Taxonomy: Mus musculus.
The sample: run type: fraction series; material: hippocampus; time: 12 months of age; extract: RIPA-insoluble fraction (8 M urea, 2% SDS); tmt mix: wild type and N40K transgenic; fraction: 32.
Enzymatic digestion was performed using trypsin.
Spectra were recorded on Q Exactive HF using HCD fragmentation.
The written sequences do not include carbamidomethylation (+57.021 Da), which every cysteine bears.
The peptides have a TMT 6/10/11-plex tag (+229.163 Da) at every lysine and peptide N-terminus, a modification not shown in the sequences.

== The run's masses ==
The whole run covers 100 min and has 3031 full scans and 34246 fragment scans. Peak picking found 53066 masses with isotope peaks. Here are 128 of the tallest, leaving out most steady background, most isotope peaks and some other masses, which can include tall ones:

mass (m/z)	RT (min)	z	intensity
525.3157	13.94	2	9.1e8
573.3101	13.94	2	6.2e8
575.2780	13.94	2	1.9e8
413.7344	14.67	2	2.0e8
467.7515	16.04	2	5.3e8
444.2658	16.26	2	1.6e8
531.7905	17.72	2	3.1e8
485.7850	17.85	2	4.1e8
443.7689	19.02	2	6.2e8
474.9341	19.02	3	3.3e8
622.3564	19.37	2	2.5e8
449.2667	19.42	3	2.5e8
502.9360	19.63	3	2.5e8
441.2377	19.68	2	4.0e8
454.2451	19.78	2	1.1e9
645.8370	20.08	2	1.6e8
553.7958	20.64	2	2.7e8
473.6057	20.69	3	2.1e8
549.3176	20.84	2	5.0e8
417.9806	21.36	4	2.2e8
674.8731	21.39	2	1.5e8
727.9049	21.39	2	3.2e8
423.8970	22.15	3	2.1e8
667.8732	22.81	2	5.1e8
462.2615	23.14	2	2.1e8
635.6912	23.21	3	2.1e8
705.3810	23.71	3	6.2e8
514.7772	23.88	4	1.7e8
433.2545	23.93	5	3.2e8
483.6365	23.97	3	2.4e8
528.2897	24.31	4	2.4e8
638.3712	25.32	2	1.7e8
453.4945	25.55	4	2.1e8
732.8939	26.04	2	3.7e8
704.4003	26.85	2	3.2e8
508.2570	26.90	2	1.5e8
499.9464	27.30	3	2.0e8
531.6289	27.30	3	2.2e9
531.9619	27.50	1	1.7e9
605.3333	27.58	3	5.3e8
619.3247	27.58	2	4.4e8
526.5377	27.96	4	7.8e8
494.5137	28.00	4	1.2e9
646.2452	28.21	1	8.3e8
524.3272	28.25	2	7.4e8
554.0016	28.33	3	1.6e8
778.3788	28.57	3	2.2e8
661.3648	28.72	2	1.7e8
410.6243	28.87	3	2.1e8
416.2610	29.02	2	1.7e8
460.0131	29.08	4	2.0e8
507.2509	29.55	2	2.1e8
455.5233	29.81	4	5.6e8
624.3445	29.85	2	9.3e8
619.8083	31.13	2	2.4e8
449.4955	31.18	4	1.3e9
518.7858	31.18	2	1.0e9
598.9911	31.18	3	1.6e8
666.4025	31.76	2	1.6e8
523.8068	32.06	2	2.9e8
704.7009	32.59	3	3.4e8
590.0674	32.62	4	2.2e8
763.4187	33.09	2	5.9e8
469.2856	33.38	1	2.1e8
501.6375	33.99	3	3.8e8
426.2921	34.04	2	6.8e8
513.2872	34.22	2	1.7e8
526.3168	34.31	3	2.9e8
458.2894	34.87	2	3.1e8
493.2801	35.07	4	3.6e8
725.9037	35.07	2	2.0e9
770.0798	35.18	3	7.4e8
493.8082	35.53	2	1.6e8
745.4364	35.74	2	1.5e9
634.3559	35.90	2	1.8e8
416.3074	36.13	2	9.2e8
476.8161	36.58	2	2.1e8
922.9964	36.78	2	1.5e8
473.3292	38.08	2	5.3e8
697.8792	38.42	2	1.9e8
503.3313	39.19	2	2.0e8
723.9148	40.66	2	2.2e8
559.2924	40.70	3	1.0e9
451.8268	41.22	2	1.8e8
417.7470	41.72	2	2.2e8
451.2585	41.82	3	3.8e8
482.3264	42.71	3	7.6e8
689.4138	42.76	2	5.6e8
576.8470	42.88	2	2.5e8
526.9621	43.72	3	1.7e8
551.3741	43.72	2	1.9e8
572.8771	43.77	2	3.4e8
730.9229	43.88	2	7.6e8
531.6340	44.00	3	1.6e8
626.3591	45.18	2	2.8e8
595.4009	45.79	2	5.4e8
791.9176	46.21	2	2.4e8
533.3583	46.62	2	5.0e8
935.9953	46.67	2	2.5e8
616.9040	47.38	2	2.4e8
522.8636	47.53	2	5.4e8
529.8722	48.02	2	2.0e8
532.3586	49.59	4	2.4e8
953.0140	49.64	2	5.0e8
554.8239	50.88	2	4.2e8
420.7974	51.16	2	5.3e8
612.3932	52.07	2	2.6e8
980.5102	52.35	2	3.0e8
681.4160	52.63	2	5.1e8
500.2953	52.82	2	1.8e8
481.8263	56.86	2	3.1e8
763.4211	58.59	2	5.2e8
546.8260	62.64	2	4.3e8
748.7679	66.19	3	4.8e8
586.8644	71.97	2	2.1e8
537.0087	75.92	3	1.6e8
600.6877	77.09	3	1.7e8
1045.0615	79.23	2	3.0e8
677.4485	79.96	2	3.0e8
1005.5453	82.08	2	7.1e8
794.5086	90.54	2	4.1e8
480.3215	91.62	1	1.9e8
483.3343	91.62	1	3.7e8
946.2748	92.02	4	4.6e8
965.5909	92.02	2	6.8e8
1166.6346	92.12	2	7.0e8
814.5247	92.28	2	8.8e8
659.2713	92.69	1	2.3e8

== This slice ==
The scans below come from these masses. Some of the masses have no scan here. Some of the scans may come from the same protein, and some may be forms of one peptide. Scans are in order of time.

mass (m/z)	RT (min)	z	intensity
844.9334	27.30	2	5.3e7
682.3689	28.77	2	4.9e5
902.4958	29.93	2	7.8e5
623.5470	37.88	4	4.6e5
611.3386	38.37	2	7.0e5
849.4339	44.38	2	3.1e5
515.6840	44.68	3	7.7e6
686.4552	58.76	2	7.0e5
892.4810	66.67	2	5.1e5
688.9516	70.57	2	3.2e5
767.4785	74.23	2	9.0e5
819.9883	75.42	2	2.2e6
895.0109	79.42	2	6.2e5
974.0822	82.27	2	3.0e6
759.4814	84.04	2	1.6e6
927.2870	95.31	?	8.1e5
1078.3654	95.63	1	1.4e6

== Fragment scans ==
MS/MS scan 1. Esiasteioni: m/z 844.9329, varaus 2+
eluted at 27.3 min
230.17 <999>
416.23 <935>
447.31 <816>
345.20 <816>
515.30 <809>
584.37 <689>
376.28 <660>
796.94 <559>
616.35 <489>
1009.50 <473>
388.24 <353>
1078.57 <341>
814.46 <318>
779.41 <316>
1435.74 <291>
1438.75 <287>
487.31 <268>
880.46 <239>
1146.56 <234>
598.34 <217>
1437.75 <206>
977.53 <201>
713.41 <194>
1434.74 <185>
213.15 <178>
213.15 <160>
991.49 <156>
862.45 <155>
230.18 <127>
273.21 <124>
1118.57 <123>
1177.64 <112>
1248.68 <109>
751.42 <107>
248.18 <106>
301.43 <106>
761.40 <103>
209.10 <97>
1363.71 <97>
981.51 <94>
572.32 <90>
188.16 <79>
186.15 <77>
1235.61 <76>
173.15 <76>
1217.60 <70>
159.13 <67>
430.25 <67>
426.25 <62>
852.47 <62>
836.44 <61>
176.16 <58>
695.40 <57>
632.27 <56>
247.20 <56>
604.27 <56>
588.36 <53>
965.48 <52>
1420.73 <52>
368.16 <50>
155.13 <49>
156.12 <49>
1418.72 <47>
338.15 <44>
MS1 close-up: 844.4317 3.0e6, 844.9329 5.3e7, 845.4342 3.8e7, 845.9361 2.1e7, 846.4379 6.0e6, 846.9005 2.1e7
Putative peptide: unidentified

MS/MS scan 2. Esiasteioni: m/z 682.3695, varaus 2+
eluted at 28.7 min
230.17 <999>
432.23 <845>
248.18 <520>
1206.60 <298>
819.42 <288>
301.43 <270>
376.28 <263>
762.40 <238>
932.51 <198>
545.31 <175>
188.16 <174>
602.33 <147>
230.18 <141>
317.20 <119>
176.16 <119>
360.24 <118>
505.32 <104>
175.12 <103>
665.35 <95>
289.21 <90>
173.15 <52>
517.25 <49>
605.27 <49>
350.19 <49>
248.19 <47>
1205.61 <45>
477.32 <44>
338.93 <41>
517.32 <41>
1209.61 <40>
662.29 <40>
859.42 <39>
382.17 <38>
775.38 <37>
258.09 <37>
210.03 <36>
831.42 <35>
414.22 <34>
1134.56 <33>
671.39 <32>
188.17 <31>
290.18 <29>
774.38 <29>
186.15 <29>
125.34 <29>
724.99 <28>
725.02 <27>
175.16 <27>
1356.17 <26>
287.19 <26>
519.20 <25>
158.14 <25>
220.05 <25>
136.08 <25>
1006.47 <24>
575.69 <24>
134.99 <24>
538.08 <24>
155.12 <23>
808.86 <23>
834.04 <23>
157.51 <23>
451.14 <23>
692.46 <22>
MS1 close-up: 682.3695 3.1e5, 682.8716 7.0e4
Putative peptide: SDLGPCEK (confidence 0.99)
From: Luc7-like protein 3 (Luc7l3, Q5SUF2)
Matched peaks: [(230.17, "whole tag"), (289.21, "a1"), (317.20, "b1"), (376.28, "y1"), (414.22, "b2-H2O"), (432.23, "b2"), (505.32, "y2"), (517.32, "a3"), (545.31, "b3"), (602.33, "b4"), (665.35, "y3"), (762.40, "y4"), (819.42, "y5"), (831.42, "a6"), (859.42, "b6"), (932.51, "y6")]

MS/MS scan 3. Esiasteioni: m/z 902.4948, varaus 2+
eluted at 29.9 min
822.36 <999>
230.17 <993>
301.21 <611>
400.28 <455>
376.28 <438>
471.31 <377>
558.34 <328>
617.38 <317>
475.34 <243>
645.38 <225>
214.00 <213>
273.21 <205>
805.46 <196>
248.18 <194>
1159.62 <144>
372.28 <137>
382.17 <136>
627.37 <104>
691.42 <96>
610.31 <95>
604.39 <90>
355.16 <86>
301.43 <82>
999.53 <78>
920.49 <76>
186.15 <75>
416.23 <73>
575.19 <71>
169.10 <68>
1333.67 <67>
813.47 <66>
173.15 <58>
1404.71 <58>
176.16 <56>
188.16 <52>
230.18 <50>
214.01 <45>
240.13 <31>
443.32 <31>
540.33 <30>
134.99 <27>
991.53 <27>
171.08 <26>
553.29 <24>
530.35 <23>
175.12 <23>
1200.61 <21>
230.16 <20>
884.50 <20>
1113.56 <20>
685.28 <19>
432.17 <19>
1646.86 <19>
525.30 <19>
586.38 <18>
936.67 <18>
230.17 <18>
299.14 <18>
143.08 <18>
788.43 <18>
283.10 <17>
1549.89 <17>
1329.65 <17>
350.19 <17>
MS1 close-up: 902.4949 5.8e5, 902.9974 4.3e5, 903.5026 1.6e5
Putative peptide: AVASSPAAN[+0.9840]NSEVK (confidence 0.99)
From: Calmodulin-regulated spectrin-associated protein 3 (Camsap3, Q80VC9)
Matched peaks: [(143.08, "internal AA"), (169.10, "internal PA"), (230.17, "whole tag"), (240.13, "internal PAA"), (273.21, "a1"), (301.21, "b1"), (355.16, "internal PAAN[+0.9840]"), (372.28, "a2"), (376.28, "y1"), (400.28, "b2"), (443.32, "a3"), (471.31, "b3"), (475.34, "y2"), (530.35, "a4"), (540.33, "b4-H2O"), (558.34, "b4"), (586.38, "y3-H2O"), (604.39, "y3"), (617.38, "a5"), (627.37, "b5-H2O"), (645.38, "b5"), (691.42, "y4"), (788.43, "y5-NH3"), (805.46, "y5"), (813.47, "b7"), (884.50, "b8"), (920.49, "y6"), (991.53, "y7"), (999.53, "b9"), (1113.56, "b10"), (1159.62, "y9"), (1200.61, "b11"), (1329.65, "b12"), (1333.67, "y11"), (1404.71, "y12")]

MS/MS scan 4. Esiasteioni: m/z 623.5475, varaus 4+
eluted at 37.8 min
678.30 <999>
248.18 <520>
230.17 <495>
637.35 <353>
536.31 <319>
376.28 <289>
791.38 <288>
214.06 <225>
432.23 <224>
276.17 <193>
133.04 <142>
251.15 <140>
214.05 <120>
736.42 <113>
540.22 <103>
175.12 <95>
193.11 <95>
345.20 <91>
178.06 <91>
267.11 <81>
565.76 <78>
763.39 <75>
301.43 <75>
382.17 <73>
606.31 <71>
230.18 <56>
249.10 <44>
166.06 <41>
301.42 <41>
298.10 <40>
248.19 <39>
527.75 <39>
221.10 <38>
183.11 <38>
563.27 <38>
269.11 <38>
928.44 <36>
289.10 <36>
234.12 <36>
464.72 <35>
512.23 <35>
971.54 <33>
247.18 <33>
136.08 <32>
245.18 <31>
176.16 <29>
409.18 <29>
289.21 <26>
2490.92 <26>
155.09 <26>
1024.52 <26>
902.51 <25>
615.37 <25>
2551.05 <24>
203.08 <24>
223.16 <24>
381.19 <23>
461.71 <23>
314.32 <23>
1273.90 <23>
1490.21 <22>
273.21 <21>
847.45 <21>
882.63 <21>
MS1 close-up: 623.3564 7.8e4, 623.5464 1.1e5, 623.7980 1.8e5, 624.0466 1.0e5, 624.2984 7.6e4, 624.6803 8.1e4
Putative peptide: SDMDIHMAAEHCQVTCK (confidence 0.98)
From: TRAF-type zinc finger domain-containing protein 1 (Trafd1, Q3UDK1)
Matched peaks: [(133.04, "imm. C(cam)"), (203.08, "internal MA"), (223.16, "internal IH-CO"), (230.17, "whole tag"), (249.10, "internal EH-H2O"), (251.15, "internal IH"), (267.11, "internal EH"), (269.11, "internal HM"), (289.10, "internal CQ"), (289.21, "a1"), (298.10, "internal HC"), (376.28, "y1"), (409.18, "internal AAEH"), (432.23, "b2"), (464.72, "b6^2"), (536.31, "y2"), (563.27, "b3"), (565.76, "b8^2"), (637.35, "y3"), (678.30, "b4"), (736.42, "y4"), (763.39, "a5"), (791.38, "b5"), (847.45, "y5-NH3"), (928.44, "b6"), (1024.52, "y6")]

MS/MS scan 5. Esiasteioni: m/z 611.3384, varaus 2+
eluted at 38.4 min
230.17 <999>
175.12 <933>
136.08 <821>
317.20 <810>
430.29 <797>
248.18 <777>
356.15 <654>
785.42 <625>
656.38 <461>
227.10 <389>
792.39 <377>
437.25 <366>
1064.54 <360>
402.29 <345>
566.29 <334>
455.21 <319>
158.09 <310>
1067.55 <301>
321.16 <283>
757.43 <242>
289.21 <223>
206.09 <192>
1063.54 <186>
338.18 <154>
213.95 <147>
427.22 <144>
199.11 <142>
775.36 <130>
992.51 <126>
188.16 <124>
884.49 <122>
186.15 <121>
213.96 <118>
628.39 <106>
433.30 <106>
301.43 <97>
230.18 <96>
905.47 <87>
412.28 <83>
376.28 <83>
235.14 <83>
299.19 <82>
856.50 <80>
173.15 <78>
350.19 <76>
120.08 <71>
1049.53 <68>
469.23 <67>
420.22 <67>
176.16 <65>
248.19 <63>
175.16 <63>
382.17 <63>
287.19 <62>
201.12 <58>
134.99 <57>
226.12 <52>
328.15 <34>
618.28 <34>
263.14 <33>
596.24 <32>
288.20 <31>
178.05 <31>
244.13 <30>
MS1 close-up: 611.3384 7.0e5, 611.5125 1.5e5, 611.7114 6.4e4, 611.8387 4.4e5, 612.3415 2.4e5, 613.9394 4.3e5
Putative peptide: SLPEEVYR (confidence 0.99)
From: Frmpd3 (Frmpd3, A0A3G0YW97)
Matched peaks: [(136.08, "imm. Y"), (158.09, "y1-NH3"), (175.12, "y1"), (199.11, "internal PE-CO"), (227.10, "internal PE"), (230.17, "whole tag"), (235.14, "internal VY-CO"), (263.14, "internal VY"), (289.21, "a1"), (317.20, "b1"), (321.16, "y2-NH3"), (338.18, "y2"), (356.15, "internal PEE"), (402.29, "a2"), (412.28, "b2-H2O"), (420.22, "y3-NH3"), (430.29, "b2"), (437.25, "y3"), (455.21, "internal PEEV"), (469.23, "internal LPEE"), (566.29, "y4"), (618.28, "internal PEEVY"), (628.39, "a4"), (656.38, "b4"), (757.43, "a5"), (775.36, "y6-NH3"), (785.42, "b5"), (792.39, "y6"), (856.50, "a6"), (884.49, "b6"), (905.47, "y7")]

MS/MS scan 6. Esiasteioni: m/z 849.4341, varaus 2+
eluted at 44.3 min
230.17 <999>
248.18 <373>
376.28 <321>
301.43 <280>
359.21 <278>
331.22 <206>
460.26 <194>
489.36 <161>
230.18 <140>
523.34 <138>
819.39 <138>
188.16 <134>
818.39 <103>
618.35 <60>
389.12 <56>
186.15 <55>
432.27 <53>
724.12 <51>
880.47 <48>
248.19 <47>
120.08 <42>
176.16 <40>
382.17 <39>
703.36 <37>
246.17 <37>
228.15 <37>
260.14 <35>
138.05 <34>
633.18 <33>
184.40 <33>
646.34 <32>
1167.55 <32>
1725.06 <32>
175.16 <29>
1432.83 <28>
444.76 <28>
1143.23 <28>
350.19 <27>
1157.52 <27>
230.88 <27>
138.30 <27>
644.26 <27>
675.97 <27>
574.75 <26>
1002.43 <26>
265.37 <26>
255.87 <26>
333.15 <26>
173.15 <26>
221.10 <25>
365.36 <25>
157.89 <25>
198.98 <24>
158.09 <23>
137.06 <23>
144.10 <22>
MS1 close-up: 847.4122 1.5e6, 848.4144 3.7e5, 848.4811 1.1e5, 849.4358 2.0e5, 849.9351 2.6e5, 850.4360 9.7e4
Putative peptide: ETWGDENNFK (confidence 0.99)
From: Beta-1,3-galactosyltransferase 1 (B3galt1, O54904)
Matched peaks: [(120.08, "imm. F"), (230.17, "whole tag"), (331.22, "a1"), (359.21, "b1"), (376.28, "y1"), (432.27, "a2"), (460.26, "b2"), (523.34, "y2"), (618.35, "a3"), (646.34, "b3"), (703.36, "b4"), (818.39, "b5"), (880.47, "y5")]

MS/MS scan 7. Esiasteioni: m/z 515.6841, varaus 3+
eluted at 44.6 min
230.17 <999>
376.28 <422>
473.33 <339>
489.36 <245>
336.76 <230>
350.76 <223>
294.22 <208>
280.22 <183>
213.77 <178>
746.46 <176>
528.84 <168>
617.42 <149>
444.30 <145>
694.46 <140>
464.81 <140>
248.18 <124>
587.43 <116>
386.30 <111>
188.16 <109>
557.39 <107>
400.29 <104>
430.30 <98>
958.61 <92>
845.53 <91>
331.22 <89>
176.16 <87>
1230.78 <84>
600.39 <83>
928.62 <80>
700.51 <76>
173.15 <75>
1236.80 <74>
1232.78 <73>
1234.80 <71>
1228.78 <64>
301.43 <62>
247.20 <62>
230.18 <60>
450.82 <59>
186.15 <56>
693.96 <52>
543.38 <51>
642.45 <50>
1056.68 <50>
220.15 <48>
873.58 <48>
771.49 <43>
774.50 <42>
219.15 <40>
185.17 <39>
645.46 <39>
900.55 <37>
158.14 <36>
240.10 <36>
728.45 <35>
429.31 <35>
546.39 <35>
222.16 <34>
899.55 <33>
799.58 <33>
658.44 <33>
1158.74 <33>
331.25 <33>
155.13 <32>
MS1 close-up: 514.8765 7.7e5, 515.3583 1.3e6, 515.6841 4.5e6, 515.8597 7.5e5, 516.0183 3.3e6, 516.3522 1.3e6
Putative peptide: KLVEQLK (confidence 0.99)
From: Luc7-like protein 3 (Luc7l3, Q5SUF2) (or a close relative)
Matched peaks: [(230.17, "whole tag"), (294.22, "b1^2"), (350.76, "b2^2"), (376.28, "y1"), (400.29, "b3^2"), (464.81, "b4^2"), (489.36, "y2"), (528.84, "b5^2"), (587.43, "b1"), (600.39, "y3-NH3"), (617.42, "y3"), (700.51, "b2"), (728.45, "y4-H2O"), (746.46, "y4"), (799.58, "b3"), (845.53, "y5"), (928.62, "b4"), (958.61, "y6"), (1056.68, "b5")]

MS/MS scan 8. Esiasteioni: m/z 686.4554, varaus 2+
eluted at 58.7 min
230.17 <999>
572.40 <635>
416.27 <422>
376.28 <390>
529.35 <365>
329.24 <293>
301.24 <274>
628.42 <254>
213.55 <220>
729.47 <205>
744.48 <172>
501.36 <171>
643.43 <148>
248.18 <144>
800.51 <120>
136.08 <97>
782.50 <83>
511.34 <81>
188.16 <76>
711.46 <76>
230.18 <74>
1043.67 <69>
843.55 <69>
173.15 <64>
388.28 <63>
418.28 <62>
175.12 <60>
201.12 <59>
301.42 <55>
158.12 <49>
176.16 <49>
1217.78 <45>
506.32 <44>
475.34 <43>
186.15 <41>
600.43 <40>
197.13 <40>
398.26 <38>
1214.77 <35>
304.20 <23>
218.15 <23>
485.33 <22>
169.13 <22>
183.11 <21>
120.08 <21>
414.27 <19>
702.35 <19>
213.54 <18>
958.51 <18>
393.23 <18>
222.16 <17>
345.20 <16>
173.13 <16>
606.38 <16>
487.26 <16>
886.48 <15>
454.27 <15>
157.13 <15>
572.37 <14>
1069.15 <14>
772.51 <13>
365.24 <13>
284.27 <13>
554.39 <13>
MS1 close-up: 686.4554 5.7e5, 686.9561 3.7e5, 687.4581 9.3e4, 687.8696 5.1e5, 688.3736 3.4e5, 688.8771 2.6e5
Putative peptide: VSLVTAPVK (confidence 0.99)
From: Reticulon-1 (Rtn1, Q8K0T0)
Matched peaks: [(169.13, "internal PV-CO"), (173.13, "internal SL-CO"), (183.11, "internal SL-H2O"), (197.13, "internal PV"), (201.12, "internal SL"), (230.17, "whole tag"), (301.24, "a1"), (329.24, "b1"), (376.28, "y1"), (388.28, "a2"), (398.26, "b2-H2O"), (416.27, "b2"), (475.34, "y2"), (501.36, "a3"), (511.34, "b3-H2O"), (529.35, "b3"), (554.39, "y3-H2O"), (572.40, "y3"), (600.43, "a4"), (628.42, "b4"), (643.43, "y4"), (711.46, "b5-H2O"), (729.47, "b5"), (744.48, "y5"), (772.51, "a6"), (782.50, "b6-H2O"), (800.51, "b6"), (843.55, "y6"), (1043.67, "y8")]

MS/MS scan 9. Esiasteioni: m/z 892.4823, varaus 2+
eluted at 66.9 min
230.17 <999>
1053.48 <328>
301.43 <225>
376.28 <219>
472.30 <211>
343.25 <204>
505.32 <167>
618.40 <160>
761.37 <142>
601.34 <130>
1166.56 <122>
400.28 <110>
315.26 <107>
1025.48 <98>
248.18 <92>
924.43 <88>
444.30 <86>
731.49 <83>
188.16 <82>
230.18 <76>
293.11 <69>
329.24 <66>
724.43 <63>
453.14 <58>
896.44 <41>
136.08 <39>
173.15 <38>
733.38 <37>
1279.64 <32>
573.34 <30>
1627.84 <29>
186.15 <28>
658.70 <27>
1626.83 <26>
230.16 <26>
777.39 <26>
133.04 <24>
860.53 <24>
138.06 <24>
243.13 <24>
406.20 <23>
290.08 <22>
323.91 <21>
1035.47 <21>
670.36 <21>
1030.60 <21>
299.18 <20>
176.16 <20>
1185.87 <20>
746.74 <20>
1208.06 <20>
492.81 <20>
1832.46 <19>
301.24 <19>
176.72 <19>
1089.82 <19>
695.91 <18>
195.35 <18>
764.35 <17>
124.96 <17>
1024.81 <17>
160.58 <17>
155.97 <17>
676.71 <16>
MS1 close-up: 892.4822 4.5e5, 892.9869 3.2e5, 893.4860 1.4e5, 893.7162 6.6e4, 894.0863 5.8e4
Putative peptide: LEECYEIIEK (confidence 0.99)
From: Phospholipid-transporting ATPase IB (Atp8a2, P98200)
Matched peaks: [(133.04, "imm. C(cam)"), (136.08, "imm. Y"), (230.17, "whole tag"), (243.13, "internal EI"), (290.08, "internal EC"), (293.11, "internal YE"), (315.26, "a1"), (343.25, "b1"), (376.28, "y1"), (406.20, "internal YEI"), (444.30, "a2"), (453.14, "internal ECY"), (472.30, "b2"), (505.32, "y2"), (573.34, "a3"), (601.34, "b3"), (618.40, "y3"), (731.49, "y4"), (733.38, "a4"), (761.37, "b4"), (860.53, "y5"), (896.44, "a5"), (924.43, "b5"), (1025.48, "a6"), (1035.47, "b6-H2O"), (1053.48, "b6"), (1166.56, "b7"), (1279.64, "b8")]

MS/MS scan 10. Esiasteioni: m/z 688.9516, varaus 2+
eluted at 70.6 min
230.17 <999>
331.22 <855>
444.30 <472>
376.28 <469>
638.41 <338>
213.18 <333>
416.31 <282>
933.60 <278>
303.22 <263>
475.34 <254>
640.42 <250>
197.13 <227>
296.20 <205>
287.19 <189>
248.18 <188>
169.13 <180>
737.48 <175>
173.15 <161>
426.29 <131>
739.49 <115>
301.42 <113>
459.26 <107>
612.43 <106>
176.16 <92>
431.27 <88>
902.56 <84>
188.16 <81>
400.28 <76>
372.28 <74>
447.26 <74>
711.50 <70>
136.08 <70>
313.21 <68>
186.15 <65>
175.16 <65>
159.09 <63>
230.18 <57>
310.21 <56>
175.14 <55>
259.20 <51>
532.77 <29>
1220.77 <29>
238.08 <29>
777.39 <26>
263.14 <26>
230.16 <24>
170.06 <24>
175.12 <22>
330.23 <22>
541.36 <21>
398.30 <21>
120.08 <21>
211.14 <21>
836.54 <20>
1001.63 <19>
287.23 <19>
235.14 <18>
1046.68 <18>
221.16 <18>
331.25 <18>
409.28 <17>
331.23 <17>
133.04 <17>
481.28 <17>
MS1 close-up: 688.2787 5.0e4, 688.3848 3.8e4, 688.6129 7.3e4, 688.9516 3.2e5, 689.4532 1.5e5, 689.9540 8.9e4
Putative peptide: TLPVVYVK (confidence 0.99)
From: Reticulon-1 (Rtn1, Q8K0T0)
Matched peaks: [(136.08, "imm. Y"), (169.13, "internal PV-CO"), (197.13, "internal PV"), (211.14, "internal LP"), (230.17, "whole tag"), (235.14, "internal VY-CO"), (263.14, "internal VY"), (296.20, "internal PVV"), (303.22, "a1"), (310.21, "internal LPV"), (331.22, "b1"), (376.28, "y1"), (409.28, "internal LPVV"), (416.31, "a2"), (426.29, "b2-H2O"), (444.30, "b2"), (459.26, "internal PVVY"), (475.34, "y2"), (541.36, "b3"), (612.43, "a4"), (638.41, "y3"), (640.42, "b4"), (711.50, "a5"), (737.48, "y4"), (739.49, "b5"), (836.54, "y5"), (902.56, "b6"), (933.60, "y6"), (1001.63, "b7"), (1046.68, "y7")]

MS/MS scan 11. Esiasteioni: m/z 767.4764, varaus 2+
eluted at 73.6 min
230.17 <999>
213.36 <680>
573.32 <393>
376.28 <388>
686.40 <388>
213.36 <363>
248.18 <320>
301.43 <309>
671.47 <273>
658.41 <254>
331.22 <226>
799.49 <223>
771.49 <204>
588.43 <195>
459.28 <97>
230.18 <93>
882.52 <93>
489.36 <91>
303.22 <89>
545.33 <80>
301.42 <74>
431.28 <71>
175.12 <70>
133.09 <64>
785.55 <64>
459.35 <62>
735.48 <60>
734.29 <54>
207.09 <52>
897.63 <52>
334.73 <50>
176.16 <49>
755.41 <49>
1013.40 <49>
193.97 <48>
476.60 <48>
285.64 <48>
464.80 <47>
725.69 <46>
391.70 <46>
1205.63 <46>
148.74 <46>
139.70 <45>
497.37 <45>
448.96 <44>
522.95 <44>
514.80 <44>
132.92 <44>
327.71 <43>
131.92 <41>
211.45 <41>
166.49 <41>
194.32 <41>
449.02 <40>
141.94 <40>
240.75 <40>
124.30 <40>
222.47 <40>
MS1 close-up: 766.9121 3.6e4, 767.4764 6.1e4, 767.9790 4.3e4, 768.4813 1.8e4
Putative peptide: TQNIIM[+15.9949]VLK (confidence 0.99)
From: Protein unc-13 homolog A (Unc13a, Q4KUS2)
Matched peaks: [(230.17, "whole tag"), (303.22, "a1"), (331.22, "b1"), (376.28, "y1"), (431.28, "a2"), (459.28, "b2"), (489.36, "y2"), (545.33, "a3"), (573.32, "b3"), (588.43, "y3"), (658.41, "a4"), (671.47, "y4-CH4SO"), (686.40, "b4"), (735.48, "prec-CH4SO^2"), (771.49, "a5"), (799.49, "b5"), (882.52, "b6-CH4SO"), (897.63, "y6-CH4SO")]

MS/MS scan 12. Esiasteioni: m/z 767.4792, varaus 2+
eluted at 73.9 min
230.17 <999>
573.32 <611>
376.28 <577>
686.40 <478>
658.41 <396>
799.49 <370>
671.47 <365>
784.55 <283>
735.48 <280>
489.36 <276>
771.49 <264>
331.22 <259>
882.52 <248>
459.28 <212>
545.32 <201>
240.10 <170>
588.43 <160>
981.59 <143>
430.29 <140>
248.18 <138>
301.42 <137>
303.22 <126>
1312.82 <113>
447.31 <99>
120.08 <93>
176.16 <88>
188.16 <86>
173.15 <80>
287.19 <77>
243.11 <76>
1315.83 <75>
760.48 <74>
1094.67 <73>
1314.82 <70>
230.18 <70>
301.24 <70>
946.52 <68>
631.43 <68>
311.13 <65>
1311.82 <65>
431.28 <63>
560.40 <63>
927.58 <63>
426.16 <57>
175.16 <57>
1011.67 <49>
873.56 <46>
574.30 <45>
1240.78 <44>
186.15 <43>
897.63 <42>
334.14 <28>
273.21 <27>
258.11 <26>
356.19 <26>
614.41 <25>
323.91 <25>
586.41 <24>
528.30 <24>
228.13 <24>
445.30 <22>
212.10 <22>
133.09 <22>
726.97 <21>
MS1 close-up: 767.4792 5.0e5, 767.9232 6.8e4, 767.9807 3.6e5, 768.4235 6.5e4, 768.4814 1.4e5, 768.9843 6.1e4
Same precursor as scan 11 and at about the same time. Recurring here: that scan's b1, b2, b3, b4, b5, y1, y2 and y3.
Putative peptide: TQNIIM[+15.9949]VLK (confidence 0.99)
From: Protein unc-13 homolog A (Unc13a, Q4KUS2)
Matched peaks: [(228.13, "internal NI"), (230.17, "whole tag"), (243.11, "internal QN"), (303.22, "a1"), (331.22, "b1"), (356.19, "internal QNI"), (376.28, "y1"), (431.28, "a2"), (459.28, "b2"), (489.36, "y2"), (545.32, "a3"), (573.32, "b3"), (588.43, "y3"), (658.41, "a4"), (671.47, "y4-CH4SO"), (686.40, "b4"), (735.48, "prec-CH4SO^2"), (771.49, "a5"), (784.55, "y5-CH4SO"), (799.49, "b5"), (882.52, "b6-CH4SO"), (897.63, "y6-CH4SO"), (946.52, "b6"), (981.59, "b7-CH4SO"), (1011.67, "y7-CH4SO"), (1094.67, "b8-CH4SO")]

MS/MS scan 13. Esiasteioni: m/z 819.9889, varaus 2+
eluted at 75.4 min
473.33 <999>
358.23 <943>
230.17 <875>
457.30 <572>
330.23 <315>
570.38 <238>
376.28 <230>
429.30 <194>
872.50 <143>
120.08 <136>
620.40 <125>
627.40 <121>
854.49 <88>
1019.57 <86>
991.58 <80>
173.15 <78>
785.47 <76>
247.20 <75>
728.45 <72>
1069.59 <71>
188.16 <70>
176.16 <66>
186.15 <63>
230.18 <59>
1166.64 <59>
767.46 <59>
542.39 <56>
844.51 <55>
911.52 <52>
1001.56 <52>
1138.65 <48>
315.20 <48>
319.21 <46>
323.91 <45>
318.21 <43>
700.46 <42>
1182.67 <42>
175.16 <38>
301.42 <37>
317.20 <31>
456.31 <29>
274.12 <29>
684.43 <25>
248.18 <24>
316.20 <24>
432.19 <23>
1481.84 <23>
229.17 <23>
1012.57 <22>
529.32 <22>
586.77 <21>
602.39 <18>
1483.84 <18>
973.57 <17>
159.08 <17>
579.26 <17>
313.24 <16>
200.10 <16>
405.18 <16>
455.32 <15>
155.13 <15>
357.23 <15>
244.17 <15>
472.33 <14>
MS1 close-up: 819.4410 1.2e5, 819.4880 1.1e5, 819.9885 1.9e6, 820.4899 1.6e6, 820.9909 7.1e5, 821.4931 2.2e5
Putative peptide: QVIGTGSFFPK (confidence 0.99)
From: Four and a half LIM domains protein 1 (Fhl1, P97447)
Matched peaks: [(120.08, "imm. F"), (159.08, "internal GT"), (230.17, "whole tag"), (330.23, "a1"), (358.23, "b1"), (376.28, "y1"), (429.30, "a2"), (455.32, "y2-H2O"), (457.30, "b2"), (473.33, "y2"), (542.39, "a3"), (570.38, "b3"), (602.39, "y3-H2O"), (620.40, "y3"), (627.40, "b4"), (700.46, "a5"), (728.45, "b5"), (767.46, "y4"), (785.47, "b6"), (844.51, "a7"), (854.49, "y5"), (872.50, "b7"), (911.52, "y6"), (991.58, "a8"), (1001.56, "b8-H2O"), (1012.57, "y7"), (1019.57, "b8"), (1069.59, "y8"), (1138.65, "a9"), (1166.64, "b9"), (1182.67, "y9")]

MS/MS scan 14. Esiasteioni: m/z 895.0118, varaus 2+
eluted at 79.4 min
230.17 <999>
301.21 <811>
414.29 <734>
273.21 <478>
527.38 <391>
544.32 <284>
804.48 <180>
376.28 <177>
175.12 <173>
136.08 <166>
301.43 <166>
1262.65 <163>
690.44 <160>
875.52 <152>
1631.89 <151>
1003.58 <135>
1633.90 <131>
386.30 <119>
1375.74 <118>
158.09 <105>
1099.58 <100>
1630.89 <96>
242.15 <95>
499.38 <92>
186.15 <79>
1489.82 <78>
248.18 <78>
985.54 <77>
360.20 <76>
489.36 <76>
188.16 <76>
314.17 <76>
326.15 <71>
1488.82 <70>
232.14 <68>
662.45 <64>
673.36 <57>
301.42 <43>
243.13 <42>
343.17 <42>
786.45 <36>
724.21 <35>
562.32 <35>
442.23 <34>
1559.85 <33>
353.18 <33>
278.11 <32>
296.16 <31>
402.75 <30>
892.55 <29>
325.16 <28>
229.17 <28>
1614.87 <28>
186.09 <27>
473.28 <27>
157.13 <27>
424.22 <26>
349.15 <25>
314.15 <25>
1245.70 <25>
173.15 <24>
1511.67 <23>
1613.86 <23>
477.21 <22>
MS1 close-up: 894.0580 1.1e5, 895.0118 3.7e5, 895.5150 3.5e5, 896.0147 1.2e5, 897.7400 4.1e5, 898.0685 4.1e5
Putative peptide: ALLYNAQLEALQGR (confidence 0.99)
From: Peroxisomal ATPase PEX1 (Pex1, Q5BL07)
Matched peaks: [(136.08, "imm. Y"), (158.09, "y1-NH3"), (175.12, "y1"), (186.09, "internal NA"), (230.17, "whole tag"), (232.14, "y2"), (242.15, "internal QL"), (243.13, "internal LE"), (273.21, "a1"), (278.11, "internal YN"), (296.16, "internal LEA-H2O"), (301.21, "b1"), (314.15, "internal NAQ"), (314.17, "internal LEA"), (343.17, "y3-NH3"), (349.15, "internal YNA"), (360.20, "y3"), (386.30, "a2"), (414.29, "b2"), (442.23, "internal AQLE"), (473.28, "y4"), (477.21, "internal YNAQ"), (499.38, "a3"), (527.38, "b3"), (544.32, "y5"), (662.45, "a4"), (673.36, "y6"), (690.44, "b4"), (786.45, "y7"), (804.48, "b5"), (875.52, "b6"), (985.54, "y9"), (1003.58, "b7"), (1099.58, "y10"), (1245.70, "b9"), (1262.65, "y11"), (1375.74, "y12"), (1488.82, "y13"), (1489.82, "y13 13C")]

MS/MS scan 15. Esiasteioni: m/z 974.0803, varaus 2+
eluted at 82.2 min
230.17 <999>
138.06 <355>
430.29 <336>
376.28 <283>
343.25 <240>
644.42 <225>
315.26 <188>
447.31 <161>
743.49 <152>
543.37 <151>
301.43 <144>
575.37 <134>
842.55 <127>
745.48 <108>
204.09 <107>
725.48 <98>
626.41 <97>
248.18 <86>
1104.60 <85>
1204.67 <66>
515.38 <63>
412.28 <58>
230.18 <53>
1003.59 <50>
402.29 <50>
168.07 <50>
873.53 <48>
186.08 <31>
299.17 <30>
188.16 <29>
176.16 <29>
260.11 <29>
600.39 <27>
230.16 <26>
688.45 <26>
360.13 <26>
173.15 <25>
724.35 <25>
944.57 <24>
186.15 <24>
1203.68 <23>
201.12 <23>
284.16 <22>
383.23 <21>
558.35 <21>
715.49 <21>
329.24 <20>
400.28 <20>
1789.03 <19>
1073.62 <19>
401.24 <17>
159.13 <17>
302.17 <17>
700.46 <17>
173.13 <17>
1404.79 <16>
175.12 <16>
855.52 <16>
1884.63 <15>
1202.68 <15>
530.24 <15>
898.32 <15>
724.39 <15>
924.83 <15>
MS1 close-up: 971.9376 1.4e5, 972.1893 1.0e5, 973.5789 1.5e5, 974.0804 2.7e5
Putative peptide: ISITVVCAQGLQAK selected as M+1 (confidence 0.99)
From: Protein unc-13 homolog A (Unc13a, Q4KUS2)
Matched peaks: [(173.13, "internal SI-CO"), (201.12, "internal SI"), (230.17, "whole tag"), (260.11, "internal VC"), (284.16, "internal SIT-H2O"), (299.17, "internal QGL"), (302.17, "internal SIT"), (315.26, "a1"), (343.25, "b1"), (360.13, "internal CAQ"), (376.28, "y1"), (401.24, "internal SITV"), (402.29, "a2"), (412.28, "b2-H2O"), (430.29, "b2"), (447.31, "y2"), (515.38, "a3"), (543.37, "b3"), (558.35, "y3-NH3"), (575.37, "y3"), (626.41, "b4-H2O"), (644.42, "b4"), (688.45, "y4"), (715.49, "a5"), (725.48, "b5-H2O"), (743.49, "b5"), (745.48, "y5"), (842.55, "b6"), (873.53, "y6"), (944.57, "y7"), (1073.62, "b8"), (1104.60, "y8"), (1203.68, "y9"), (1204.67, "y9 13C")]

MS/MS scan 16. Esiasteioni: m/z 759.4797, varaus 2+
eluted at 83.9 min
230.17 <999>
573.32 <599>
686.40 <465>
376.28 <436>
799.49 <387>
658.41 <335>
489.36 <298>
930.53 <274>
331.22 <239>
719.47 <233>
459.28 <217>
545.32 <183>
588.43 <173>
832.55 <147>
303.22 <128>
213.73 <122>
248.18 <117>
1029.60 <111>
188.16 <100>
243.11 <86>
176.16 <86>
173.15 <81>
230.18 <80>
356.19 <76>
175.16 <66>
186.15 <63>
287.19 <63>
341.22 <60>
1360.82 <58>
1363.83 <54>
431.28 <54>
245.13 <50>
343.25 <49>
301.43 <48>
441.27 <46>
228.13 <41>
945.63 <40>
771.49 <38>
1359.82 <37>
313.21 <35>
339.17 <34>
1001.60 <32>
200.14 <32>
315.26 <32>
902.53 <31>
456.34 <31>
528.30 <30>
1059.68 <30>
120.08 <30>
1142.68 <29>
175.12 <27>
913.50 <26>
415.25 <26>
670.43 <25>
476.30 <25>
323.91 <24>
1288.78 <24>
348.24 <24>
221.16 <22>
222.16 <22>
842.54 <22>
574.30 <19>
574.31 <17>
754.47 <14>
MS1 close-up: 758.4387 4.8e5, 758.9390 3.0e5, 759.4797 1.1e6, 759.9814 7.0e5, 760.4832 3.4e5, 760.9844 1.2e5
Compared with scan 11, the neutral mass is about 15.99 Da lighter. Shared peaks include scan 11's b1, b2, b3, b4, b5, y1, y2 and y3.
Putative peptide: TQNIIMVLK (confidence 0.99)
From: Protein unc-13 homolog A (Unc13a, Q4KUS2)
Matched peaks: [(200.14, "internal NI-CO"), (228.13, "internal NI"), (230.17, "whole tag"), (243.11, "internal QN"), (245.13, "internal IM"), (303.22, "a1"), (331.22, "b1"), (341.22, "internal NII"), (356.19, "internal QNI"), (376.28, "y1"), (431.28, "a2"), (441.27, "b2-H2O"), (459.28, "b2"), (489.36, "y2"), (545.32, "a3"), (573.32, "b3"), (588.43, "y3"), (658.41, "a4"), (686.40, "b4"), (719.47, "y4"), (771.49, "a5"), (799.49, "b5"), (832.55, "y5"), (902.53, "a6"), (913.50, "b6-NH3"), (930.53, "b6"), (945.63, "y6"), (1001.60, "a7"), (1029.60, "b7"), (1059.68, "y7"), (1142.68, "b8")]

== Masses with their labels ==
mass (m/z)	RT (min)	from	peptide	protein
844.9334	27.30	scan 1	unknown	-
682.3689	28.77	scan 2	SDLGPCEK	Luc7l3
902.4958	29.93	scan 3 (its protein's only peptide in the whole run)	AVASSPAAN[+0.9840]NSEVK	Camsap3 (rests on one peptide)
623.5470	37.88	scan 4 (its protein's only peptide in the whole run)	SDMDIHMAAEHCQVTCK	Trafd1 (rests on one peptide)
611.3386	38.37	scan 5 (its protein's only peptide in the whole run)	SLPEEVYR	Frmpd3 (rests on one peptide)
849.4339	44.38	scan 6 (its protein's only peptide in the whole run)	ETWGDENNFK	B3galt1 (rests on one peptide)
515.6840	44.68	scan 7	KLVEQLK	Luc7l3 (or a close relative)
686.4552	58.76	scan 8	VSLVTAPVK	Rtn1
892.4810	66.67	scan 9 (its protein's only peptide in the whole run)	LEECYEIIEK	Atp8a2 (rests on one peptide)
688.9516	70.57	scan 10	TLPVVYVK	Rtn1
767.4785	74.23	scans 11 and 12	TQNIIM[+15.9949]VLK	Unc13a
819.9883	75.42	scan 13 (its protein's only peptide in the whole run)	QVIGTGSFFPK	Fhl1 (rests on one peptide)
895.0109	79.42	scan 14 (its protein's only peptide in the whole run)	ALLYNAQLEALQGR	Pex1 (rests on one peptide)
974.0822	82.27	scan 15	ISITVVCAQGLQAK selected as M+1	Unc13a
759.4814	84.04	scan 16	TQNIIMVLK	Unc13a
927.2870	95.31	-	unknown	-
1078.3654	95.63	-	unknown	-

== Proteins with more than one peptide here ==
- Scans 2 and 7: 2 peptides of Luc7-like protein 3 (Luc7l3, Q5SUF2). These scans cover residues 53-60 and 160-166 of its 432 residues. 1 of the peptides could also come from a close relative.
- Scans 8 and 10: 2 peptides of Reticulon-1 (Rtn1, Q8K0T0). These scans cover residues 274-282 and 738-745 of its 780 residues.
- Scans 11, 12, 15 and 16: 2 peptides of Protein unc-13 homolog A (Unc13a, Q4KUS2). These scans cover residues 629-637 and 687-700 of its 1712 residues.